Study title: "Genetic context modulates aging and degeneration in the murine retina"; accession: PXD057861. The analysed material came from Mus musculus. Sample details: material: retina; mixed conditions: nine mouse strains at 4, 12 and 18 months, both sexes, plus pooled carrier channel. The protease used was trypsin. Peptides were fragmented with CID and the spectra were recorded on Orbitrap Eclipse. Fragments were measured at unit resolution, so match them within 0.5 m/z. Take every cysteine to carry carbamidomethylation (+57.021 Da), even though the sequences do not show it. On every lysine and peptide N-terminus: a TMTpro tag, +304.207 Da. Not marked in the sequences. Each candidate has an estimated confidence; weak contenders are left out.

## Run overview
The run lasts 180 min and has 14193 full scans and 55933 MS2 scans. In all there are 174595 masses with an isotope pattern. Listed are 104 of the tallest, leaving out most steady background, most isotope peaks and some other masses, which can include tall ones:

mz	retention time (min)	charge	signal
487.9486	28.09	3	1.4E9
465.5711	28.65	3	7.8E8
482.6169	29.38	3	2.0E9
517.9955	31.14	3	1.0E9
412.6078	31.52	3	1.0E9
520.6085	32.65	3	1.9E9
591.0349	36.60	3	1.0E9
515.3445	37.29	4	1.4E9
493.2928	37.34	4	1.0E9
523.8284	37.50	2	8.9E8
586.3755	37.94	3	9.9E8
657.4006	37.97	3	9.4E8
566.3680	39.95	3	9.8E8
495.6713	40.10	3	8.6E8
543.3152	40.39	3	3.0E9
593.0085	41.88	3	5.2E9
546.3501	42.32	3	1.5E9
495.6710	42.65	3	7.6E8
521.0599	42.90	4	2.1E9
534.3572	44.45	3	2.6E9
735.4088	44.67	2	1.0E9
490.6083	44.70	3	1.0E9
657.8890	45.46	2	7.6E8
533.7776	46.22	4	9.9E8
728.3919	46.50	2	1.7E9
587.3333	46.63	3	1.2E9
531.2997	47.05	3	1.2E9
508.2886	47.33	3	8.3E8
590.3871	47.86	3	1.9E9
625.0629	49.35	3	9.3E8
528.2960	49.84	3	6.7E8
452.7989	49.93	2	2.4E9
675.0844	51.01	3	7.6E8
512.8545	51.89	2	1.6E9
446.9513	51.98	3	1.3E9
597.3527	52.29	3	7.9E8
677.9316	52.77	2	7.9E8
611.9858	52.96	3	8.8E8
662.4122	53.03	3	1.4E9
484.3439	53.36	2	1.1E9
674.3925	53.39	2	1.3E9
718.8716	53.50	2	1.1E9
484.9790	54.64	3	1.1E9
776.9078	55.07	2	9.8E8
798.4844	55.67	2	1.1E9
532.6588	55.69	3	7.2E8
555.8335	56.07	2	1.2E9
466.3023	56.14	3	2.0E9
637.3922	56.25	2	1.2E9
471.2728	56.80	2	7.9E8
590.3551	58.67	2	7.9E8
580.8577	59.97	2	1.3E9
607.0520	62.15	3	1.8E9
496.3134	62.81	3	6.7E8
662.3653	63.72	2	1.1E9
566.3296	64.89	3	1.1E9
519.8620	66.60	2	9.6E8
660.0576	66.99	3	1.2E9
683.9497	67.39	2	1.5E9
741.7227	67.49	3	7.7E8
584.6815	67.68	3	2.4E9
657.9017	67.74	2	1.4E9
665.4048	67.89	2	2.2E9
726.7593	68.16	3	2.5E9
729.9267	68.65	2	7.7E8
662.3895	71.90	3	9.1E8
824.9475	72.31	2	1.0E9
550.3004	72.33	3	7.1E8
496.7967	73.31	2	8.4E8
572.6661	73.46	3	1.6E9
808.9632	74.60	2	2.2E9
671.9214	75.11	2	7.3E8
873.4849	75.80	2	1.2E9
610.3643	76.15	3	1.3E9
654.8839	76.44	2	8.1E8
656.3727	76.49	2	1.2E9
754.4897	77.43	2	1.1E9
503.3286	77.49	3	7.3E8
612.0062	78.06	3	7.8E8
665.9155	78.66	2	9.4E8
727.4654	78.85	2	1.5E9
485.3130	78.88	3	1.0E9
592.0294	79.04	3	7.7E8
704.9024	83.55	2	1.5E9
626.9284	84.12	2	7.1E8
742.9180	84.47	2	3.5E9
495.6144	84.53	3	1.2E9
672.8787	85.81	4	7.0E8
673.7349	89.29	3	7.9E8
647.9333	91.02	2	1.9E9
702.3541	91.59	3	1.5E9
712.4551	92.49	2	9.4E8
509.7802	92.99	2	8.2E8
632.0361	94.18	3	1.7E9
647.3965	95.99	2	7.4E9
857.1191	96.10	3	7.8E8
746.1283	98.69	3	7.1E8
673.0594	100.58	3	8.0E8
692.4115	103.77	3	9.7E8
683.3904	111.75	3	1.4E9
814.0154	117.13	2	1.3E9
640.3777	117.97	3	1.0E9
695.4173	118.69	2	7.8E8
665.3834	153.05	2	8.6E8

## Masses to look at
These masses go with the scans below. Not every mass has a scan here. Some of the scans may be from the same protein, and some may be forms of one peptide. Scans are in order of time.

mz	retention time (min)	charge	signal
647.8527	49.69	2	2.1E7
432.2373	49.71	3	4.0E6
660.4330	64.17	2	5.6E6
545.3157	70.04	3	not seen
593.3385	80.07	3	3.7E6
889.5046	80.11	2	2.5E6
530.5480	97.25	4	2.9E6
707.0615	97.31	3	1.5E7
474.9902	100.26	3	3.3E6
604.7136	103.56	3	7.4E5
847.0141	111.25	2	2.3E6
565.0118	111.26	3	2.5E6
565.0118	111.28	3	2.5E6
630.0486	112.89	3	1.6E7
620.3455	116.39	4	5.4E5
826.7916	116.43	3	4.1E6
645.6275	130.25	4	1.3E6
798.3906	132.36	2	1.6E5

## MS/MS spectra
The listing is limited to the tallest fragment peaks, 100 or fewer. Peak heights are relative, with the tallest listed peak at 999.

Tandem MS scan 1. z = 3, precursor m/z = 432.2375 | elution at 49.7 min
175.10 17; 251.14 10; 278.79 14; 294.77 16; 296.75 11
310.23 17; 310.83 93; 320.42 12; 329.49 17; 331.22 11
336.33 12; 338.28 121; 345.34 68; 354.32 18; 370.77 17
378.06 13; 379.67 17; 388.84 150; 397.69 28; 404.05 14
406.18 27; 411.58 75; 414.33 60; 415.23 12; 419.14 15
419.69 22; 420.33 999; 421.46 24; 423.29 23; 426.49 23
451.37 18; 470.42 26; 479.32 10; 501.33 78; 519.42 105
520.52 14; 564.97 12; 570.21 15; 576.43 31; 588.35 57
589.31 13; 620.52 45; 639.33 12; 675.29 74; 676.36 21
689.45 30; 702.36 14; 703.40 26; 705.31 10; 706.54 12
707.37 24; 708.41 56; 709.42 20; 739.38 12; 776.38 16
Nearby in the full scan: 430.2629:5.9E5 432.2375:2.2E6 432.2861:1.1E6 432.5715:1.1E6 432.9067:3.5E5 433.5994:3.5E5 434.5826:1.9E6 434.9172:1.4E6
Proposed peptides:
* TITSSYYR - 0.99
Protein: Ras-related protein Rab-1A (Rab1a, P62821) (or a close relative)
Annotated peaks: 310.83: b3++, 338.28: y2, 345.34: b4-H2O++, 388.84: y6++ or b5-H2O++, 406.18: b1, 470.42: b6-H2O++, 501.33: y3, 519.42: b2, 520.52: b2 M+1, 588.35: y4, 589.31: y4 M+1, 620.52: b3, 675.29: y5, 676.36: y5 M+1, 689.45: b4-H2O, 707.37: b4

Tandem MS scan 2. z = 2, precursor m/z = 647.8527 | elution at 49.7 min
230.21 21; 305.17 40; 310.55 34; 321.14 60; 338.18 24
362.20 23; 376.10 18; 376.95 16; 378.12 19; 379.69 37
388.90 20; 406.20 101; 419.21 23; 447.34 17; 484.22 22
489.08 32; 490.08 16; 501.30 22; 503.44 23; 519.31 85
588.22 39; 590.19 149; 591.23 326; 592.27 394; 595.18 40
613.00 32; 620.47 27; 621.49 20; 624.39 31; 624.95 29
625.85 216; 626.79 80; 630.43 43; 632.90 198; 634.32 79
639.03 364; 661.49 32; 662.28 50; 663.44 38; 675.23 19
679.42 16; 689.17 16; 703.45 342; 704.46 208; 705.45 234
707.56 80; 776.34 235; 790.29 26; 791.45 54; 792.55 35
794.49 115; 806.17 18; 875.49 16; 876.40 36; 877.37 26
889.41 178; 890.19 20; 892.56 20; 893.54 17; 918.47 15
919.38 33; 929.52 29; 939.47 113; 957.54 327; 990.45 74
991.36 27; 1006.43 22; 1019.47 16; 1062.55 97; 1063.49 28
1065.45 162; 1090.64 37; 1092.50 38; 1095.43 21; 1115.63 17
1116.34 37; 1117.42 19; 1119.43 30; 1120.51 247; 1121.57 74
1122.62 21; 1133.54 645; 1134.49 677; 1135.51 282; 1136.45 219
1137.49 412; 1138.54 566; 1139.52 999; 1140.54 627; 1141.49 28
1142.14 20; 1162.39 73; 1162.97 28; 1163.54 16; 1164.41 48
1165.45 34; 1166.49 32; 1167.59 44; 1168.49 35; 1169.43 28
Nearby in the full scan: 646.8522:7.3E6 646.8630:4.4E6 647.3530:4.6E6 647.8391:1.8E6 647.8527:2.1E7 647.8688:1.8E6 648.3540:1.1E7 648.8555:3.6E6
The same neutral mass as scan 1, in a different charge state and at about the same time. Shared peaks include scan 1's b1, b2, b3, b4, y2 and y4.
Proposed peptides:
* TITSSYYR - 0.99
Protein: Ras-related protein Rab-1A (Rab1a, P62821) (or a close relative)
Annotated peaks: 321.14: y2-NH3, 338.18: y2, 406.20: b1, 484.22: y3-NH3, 519.31: b2, 588.22: y4, 592.27: a3, 620.47: b3, 639.03: precursor-H2O++, 707.56: b4, 776.34: y6, 794.49: b5, 889.41: y7, 929.52: a6, 939.47: b6-H2O, 957.54: b6, 1120.51: b7, 1121.57: b7 M+1

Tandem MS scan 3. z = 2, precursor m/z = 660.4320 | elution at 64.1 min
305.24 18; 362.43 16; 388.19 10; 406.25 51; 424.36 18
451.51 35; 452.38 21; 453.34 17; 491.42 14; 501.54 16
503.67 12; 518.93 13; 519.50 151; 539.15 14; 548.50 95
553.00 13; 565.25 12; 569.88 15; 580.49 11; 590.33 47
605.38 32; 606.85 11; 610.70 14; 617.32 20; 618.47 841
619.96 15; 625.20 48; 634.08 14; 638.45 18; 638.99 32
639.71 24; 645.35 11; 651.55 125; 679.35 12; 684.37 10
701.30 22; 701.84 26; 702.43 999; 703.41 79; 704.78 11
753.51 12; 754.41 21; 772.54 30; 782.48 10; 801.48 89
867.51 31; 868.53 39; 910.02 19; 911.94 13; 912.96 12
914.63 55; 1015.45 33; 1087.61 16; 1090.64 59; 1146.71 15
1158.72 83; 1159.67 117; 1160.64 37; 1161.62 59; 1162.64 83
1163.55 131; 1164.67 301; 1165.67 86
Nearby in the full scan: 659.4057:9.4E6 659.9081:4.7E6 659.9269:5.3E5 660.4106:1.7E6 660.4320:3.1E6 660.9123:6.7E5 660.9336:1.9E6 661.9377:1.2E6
Proposed peptides:
* TLVPGPK - 0.99
Protein: Peptidyl-prolyl cis-trans isomerase FKBP8 (Fkbp8, O35465)
Annotated peaks: 406.25: b1, 451.51: y1, 519.50: b2, 548.50: y2, 590.33: a3, 605.38: y3, 618.47: b3, 651.55: precursor-H2O++, 702.43: y4, 703.41: y4 M+1, 754.41: b5-H2O, 772.54: b5, 801.48: y5, 914.63: y6

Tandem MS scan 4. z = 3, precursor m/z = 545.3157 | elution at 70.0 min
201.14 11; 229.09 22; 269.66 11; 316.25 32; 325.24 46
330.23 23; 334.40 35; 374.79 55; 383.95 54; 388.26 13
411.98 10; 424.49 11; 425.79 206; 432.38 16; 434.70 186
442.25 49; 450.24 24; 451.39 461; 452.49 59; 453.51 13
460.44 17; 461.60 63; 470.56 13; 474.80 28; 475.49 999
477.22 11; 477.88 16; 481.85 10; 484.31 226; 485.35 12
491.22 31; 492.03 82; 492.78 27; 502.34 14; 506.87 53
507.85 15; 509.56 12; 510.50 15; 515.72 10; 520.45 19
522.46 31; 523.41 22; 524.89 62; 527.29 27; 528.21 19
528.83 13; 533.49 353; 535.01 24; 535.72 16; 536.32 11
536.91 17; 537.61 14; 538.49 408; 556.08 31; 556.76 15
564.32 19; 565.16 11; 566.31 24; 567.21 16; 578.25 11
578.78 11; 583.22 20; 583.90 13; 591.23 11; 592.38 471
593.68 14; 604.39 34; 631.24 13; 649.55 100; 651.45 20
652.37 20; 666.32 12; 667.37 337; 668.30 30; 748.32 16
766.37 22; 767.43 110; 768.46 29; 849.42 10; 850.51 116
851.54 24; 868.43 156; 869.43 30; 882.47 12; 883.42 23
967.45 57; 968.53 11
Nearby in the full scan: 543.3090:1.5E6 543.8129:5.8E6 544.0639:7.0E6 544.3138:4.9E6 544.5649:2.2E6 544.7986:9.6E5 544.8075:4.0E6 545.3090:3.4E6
Proposed peptides:
* ADLYTVESK - 0.99
Protein: Omega-amidase NIT2 (Nit2, Q9JHW2)
Annotated peaks: 383.95: y4++, 434.70: b5++ or y5++, 451.39: y1, 452.49: y1 M+1, 475.49: b6-H2O++, 484.31: b6++, 491.22: b2, 538.49: y2, 592.38: b8++, 604.39: b3, 667.37: y3, 668.30: y3 M+1, 766.37: y4, 767.43: b4, 768.46: b4 M+1, 850.51: b5-H2O or y5-NH3, 868.43: b5, 869.43: b5 M+1, 967.45: b6, 968.53: b6 M+1

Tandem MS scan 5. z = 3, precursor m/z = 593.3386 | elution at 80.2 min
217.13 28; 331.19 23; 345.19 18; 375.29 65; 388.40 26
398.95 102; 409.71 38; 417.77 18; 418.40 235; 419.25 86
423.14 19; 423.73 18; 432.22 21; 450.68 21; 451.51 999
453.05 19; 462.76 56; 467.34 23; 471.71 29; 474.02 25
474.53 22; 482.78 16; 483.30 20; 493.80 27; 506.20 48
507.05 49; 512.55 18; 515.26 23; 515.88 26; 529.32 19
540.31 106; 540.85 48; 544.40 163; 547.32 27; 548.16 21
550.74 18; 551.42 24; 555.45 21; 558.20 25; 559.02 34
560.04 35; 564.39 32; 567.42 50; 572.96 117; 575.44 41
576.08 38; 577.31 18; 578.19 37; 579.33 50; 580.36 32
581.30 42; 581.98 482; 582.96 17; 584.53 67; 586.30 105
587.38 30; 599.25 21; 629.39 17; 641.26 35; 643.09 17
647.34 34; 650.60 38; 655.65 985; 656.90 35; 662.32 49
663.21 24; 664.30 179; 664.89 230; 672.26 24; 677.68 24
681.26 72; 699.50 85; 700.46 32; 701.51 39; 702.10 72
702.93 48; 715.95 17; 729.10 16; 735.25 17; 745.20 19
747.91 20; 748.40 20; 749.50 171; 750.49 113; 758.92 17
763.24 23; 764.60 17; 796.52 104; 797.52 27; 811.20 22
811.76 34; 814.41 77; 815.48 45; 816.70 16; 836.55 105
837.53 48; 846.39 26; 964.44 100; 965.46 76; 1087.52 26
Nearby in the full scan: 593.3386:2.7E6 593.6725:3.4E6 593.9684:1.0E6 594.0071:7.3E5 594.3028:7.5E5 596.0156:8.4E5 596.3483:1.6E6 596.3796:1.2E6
Proposed peptides:
* IPAYSQDTFK - 0.99
Protein: Dolichyl-diphosphooligosaccharide--protein glycosyltransferase subunit 1 (Rpn1, Q91YQ5)
Annotated peaks: 418.40: b1, 419.25: b1 M+1, 451.51: y1, 540.31: b7++, 581.98: b8-H2O++, 586.30: b3, 587.38: b3 M+1, 655.65: b9-H2O++, 664.30: b9++, 699.50: y3, 700.46: y3 M+1, 749.50: b4, 796.52: y4-H2O, 814.41: y4, 815.48: y4 M+1, 836.55: b5, 837.53: b5 M+1, 964.44: b6, 965.46: b6 M+1

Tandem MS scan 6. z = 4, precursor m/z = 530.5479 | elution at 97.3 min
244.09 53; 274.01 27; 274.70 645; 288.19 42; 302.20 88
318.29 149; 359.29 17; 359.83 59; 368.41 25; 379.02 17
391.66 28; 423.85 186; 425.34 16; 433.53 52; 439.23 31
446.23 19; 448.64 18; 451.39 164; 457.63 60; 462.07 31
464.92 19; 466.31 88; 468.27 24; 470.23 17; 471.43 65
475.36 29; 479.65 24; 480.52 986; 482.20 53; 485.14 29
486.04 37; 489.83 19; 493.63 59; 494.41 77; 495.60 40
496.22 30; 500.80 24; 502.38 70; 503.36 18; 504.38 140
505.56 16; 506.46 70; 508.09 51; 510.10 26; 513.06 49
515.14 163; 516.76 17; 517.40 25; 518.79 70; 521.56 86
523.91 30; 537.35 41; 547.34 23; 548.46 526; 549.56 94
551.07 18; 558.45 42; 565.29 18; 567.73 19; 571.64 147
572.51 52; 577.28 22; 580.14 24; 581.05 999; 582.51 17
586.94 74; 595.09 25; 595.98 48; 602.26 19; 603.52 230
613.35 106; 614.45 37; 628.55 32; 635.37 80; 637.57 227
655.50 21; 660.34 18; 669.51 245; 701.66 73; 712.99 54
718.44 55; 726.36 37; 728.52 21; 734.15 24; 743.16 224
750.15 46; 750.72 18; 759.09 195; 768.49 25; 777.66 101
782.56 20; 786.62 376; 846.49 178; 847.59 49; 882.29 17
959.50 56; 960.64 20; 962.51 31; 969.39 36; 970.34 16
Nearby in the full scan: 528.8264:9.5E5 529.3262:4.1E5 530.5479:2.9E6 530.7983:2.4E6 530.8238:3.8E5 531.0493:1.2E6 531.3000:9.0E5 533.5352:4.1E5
Proposed peptides:
* QAVDQISSGFFSPK - 0.99
Protein: Glycogen phosphorylase, brain form (Pygb, Q8CI94)
Annotated peaks: 274.70: y2++, 318.29: y3++, 423.85: b5++, 451.39: y1, 480.52: b6++, 504.38: b2, 505.56: b2 M+1, 515.14: b7-H2O++, 537.35: y7++, 548.46: y2, 549.56: y2 M+1, 581.05: y8++, 603.52: b3, 637.57: y9++, 669.51: b10++, 718.44: b4, 743.16: b11++, 759.09: y11++, 777.66: b12-H2O++, 786.62: b12++, 846.49: b5, 847.59: b5 M+1

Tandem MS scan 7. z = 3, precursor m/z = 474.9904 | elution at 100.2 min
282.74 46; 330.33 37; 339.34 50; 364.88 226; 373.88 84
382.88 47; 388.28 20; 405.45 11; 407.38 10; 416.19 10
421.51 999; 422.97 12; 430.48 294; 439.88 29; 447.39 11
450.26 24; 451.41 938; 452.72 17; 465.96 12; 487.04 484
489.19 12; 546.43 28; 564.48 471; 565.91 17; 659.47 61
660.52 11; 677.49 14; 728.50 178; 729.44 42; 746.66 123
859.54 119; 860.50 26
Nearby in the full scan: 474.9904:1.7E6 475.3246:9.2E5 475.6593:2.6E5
Proposed peptides:
* LAVASLLK - 0.80
* QLLSIIK - 0.15
Another sequence also explains some of the peaks.
Protein: Protein MON2 homolog (Mon2, Q80TL7), if the peptide is right
Annotated peaks (first sequence): 282.74: y2++, 330.33: b4++, 339.34: y3++, 364.88: b5-H2O++, 373.88: b5++ or y4-H2O++, 382.88: y4++, 421.51: b6-H2O++, 430.48: b6++, 451.41: y1, 487.04: b7++, 546.43: y2-H2O, 564.48: y2, 659.47: b4, 660.52: b4 M+1, 728.50: b5-H2O, 729.44: b5-H2O M+1, 746.66: b5, 859.54: b6, 860.50: b6 M+1

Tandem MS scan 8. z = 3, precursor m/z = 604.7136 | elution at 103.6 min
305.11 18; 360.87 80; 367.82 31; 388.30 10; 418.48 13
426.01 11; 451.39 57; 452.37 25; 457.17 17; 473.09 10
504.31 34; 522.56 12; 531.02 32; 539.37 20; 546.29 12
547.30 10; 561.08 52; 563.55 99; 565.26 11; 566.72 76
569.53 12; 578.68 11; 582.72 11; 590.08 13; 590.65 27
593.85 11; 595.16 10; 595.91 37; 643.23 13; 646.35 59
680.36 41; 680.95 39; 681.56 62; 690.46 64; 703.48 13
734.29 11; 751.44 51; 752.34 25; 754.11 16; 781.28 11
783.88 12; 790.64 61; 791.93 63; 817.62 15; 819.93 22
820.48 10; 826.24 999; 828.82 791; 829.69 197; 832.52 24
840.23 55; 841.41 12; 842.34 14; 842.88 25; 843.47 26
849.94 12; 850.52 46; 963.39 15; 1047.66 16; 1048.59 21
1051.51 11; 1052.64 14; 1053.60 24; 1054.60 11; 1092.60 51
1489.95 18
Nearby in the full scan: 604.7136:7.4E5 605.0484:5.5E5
Proposed peptides:
* FVEAVLELRK - 0.90
Protein: Core histone macro-H2A.1 (Macroh2a1, Q9QZQ8)
Annotated peaks: 360.87: y3++, 451.39: y1, 680.36: b3, 680.95: y9++, 751.44: b4, 752.34: b4 M+1, 850.52: b5, 1092.60: b7

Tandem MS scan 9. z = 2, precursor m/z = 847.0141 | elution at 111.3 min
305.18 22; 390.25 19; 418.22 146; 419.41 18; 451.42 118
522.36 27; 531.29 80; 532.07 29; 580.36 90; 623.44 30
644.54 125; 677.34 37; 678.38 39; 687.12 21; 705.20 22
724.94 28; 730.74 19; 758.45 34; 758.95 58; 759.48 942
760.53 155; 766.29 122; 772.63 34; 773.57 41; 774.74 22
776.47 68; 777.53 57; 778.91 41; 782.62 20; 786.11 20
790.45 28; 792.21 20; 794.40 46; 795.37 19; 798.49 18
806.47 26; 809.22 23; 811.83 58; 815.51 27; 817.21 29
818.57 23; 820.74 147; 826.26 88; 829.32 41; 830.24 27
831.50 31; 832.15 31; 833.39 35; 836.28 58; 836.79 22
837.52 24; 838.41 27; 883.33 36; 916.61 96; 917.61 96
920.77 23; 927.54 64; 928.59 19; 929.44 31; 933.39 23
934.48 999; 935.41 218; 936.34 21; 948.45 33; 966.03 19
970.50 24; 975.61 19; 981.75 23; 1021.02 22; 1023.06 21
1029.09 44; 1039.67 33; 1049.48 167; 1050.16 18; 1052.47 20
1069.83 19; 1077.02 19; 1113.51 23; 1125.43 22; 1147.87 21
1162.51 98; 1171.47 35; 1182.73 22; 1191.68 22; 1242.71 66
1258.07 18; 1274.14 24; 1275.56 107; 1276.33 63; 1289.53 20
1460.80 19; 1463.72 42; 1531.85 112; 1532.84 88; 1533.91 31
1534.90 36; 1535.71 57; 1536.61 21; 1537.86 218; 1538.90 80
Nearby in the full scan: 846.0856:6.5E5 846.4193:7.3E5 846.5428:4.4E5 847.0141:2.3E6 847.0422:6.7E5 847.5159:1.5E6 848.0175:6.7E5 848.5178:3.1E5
Proposed peptides:
* LLLDPAWEK - 0.99
Protein: Alpha-actinin-4 (Actn4, P57780) (or a close relative)
Annotated peaks: 390.25: a1, 418.22: b1, 419.41: b1 M+1, 451.42: y1, 531.29: b2, 580.36: y2, 644.54: b3, 759.48: b4, 760.53: b4 M+1, 766.29: y3, 927.54: b6, 928.59: b6 M+1, 934.48: y5, 935.41: y5 M+1, 1049.48: y6, 1162.51: y7, 1242.71: b8, 1275.56: y8

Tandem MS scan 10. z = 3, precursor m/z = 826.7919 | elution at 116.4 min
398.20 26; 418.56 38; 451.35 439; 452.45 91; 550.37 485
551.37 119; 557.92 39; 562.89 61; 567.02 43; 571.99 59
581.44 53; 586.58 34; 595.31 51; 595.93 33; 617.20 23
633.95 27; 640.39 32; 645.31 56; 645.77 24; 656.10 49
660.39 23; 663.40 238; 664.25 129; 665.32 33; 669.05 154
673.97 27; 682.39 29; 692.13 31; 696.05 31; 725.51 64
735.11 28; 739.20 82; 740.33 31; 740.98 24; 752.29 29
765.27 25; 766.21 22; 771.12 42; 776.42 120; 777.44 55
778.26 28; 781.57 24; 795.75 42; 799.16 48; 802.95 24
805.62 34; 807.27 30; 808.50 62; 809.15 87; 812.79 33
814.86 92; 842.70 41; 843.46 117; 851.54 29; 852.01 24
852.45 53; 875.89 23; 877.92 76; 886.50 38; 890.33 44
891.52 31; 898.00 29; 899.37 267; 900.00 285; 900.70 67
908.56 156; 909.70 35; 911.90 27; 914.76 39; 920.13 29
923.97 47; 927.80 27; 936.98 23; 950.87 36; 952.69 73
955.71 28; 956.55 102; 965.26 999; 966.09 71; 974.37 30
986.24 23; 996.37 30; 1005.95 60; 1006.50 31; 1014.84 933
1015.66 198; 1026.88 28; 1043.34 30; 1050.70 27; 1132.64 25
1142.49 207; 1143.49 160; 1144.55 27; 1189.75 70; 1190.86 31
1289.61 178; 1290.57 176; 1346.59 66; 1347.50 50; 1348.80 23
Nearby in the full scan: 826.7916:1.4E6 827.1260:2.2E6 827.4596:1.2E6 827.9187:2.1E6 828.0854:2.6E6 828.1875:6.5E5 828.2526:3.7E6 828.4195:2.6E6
Proposed peptides:
* LYNTCSVFGPDGSLLVK - 0.99
Protein: Omega-amidase NIT2 (Nit2, Q9JHW2)
Annotated peaks: 451.35: y1, 452.45: y1 M+1, 550.37: y2, 551.37: y2 M+1, 581.44: b2, 663.40: y3, 664.25: y3 M+1, 669.05: y10++, 776.42: y4, 777.44: y4 M+1, 899.37: b14-H2O++, 908.56: b14++, 956.55: b5, 965.26: b15++, 1014.84: b16++, 1132.64: y8, 1142.49: b7, 1143.49: b7 M+1, 1189.75: y9, 1190.86: y9 M+1, 1289.61: b8, 1290.57: b8 M+1, 1346.59: b9, 1347.50: b9 M+1

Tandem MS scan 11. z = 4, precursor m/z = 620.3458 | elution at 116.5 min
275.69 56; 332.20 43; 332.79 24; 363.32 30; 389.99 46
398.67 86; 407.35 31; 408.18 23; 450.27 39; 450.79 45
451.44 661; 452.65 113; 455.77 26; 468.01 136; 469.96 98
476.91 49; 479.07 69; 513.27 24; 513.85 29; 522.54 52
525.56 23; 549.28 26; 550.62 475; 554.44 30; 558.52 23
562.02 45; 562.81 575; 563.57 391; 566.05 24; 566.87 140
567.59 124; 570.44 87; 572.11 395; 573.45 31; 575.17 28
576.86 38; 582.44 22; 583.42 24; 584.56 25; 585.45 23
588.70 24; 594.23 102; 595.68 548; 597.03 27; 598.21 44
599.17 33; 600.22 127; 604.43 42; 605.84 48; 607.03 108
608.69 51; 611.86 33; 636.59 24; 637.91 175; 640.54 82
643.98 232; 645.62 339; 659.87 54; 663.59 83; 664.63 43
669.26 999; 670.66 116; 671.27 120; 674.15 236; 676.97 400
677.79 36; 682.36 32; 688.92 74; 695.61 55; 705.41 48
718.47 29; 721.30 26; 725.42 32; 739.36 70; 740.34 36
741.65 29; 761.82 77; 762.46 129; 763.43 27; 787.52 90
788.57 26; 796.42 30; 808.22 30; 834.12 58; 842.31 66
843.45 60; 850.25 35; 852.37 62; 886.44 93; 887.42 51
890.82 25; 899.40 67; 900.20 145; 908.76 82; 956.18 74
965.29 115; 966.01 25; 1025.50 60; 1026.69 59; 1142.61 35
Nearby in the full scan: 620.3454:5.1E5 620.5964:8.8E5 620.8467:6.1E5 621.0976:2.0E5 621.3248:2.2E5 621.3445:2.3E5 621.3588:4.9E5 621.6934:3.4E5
The same neutral mass as scan 10, at another charge and at about the same time. Recurring here: scan 10's b7, b14++, b15++, y1, y2, y3 and y10++.
Proposed peptides:
* LYNTCSVFGPDGSLLVK - 0.99
Protein: Omega-amidase NIT2 (Nit2, Q9JHW2)
Annotated peaks: 451.44: y1, 550.62: y2, 566.87: y8++, 595.68: y9++, 645.62: b8++, 663.59: y3, 664.63: y3 M+1, 669.26: y10++, 674.15: b9++, 796.42: b4, 908.76: b14++, 965.29: b15++, 1142.61: b7

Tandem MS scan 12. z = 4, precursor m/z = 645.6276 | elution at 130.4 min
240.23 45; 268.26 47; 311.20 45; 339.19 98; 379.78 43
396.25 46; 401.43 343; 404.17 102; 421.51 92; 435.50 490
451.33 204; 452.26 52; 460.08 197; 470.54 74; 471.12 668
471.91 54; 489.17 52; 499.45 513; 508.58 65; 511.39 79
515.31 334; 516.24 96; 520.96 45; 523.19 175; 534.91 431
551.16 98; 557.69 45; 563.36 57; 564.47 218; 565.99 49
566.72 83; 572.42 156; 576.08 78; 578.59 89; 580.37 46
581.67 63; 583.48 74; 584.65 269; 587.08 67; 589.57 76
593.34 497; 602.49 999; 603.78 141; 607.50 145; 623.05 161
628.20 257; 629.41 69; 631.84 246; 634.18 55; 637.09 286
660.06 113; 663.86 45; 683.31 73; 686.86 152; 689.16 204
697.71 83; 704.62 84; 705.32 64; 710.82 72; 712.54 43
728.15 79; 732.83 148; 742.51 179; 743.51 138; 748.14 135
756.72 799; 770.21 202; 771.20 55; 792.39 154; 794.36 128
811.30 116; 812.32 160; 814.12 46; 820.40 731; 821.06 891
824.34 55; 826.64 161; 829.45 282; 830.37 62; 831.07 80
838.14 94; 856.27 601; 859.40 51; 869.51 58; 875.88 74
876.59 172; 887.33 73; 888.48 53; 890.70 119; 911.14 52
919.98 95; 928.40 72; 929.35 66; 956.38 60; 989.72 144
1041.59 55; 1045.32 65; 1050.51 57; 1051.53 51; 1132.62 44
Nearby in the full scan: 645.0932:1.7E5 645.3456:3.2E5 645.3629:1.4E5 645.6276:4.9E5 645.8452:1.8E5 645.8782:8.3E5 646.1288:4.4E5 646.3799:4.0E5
Proposed peptides:
* IAIPGLAGAGNSVLLVSNLNPER - 0.99
Protein: Polypyrimidine tract-binding protein 1 (Ptbp1, P17225)
Annotated peaks: 401.43: y3, 435.50: b6++, 499.45: b8++, 515.31: y4, 516.24: y4 M+1, 534.91: b9++, 602.49: b3, 704.62: b13-H2O++, 728.15: y13++, 742.51: y6, 756.72: y14++, 770.21: b14++, 792.39: y15++, 820.40: y16++, 826.64: b15++, 829.45: y7, 830.37: y7 M+1, 856.27: y17++, 869.51: b6, 919.98: b17++, 989.72: y20++, 1041.59: y9

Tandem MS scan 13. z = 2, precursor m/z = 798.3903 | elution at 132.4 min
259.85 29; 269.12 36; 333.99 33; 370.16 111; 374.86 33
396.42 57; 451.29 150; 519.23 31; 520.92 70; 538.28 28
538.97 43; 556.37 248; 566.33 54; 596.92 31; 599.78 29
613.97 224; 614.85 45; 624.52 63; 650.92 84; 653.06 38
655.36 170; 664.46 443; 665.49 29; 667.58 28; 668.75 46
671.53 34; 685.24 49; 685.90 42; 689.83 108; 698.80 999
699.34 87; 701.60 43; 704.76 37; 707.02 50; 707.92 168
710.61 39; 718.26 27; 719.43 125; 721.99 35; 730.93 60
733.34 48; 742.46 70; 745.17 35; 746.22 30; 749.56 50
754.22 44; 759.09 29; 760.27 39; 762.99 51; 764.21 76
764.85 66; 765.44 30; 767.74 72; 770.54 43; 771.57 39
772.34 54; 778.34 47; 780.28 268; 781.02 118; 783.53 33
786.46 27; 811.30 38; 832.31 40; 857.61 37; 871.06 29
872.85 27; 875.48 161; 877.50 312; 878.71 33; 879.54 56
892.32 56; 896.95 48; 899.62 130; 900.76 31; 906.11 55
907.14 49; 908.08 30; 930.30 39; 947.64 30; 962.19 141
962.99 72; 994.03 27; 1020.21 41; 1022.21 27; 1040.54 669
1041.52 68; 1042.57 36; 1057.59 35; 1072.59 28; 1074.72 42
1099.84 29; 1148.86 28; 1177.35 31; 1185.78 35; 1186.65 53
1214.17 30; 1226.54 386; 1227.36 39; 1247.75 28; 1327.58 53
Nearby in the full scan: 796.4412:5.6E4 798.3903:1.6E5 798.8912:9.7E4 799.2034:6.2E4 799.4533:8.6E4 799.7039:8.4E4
Proposed peptides:
* GWDTLYWTSY - 0.99
Protein: Prolow-density lipoprotein receptor-related protein 1 (Lrp1, Q91ZX7)
Annotated peaks: 269.12: y2, 370.16: y3, 538.28: y4-H2O, 556.37: y4, 719.43: y5, 832.31: y6, 877.50: b5, 1040.54: b6, 1041.52: b6 M+1, 1226.54: b7, 1227.36: b7 M+1, 1327.58: b8

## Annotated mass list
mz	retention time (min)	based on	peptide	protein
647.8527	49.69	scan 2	TITSSYYR	Rab1a (or a close relative)
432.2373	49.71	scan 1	TITSSYYR	Rab1a (or a close relative)
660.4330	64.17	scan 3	TLVPGPK	Fkbp8
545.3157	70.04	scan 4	ADLYTVESK	Nit2
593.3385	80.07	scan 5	IPAYSQDTFK	Rpn1
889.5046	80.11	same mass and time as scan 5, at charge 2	IPAYSQDTFK	Rpn1
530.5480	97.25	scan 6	QAVDQISSGFFSPK	Pygb
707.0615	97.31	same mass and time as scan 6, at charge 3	QAVDQISSGFFSPK	Pygb
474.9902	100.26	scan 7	LAVASLLK (uncertain)	Mon2, if the peptide is right
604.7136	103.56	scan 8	FVEAVLELRK	Macroh2a1
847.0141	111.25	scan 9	LLLDPAWEK	Actn4 (or a close relative)
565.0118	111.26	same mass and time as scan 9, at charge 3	LLLDPAWEK	Actn4 (or a close relative)
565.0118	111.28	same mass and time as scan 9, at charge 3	LLLDPAWEK	Actn4 (or a close relative)
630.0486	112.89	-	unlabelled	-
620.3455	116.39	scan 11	LYNTCSVFGPDGSLLVK	Nit2
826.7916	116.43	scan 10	LYNTCSVFGPDGSLLVK	Nit2
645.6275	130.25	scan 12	IAIPGLAGAGNSVLLVSNLNPER	Ptbp1
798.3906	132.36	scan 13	GWDTLYWTSY	Lrp1

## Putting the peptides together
- Scans 4, 10 and 11: 2 peptides of Omega-amidase NIT2 (Nit2, Q9JHW2). These scans cover residues 93-109 and 266-274 of its 276 residues.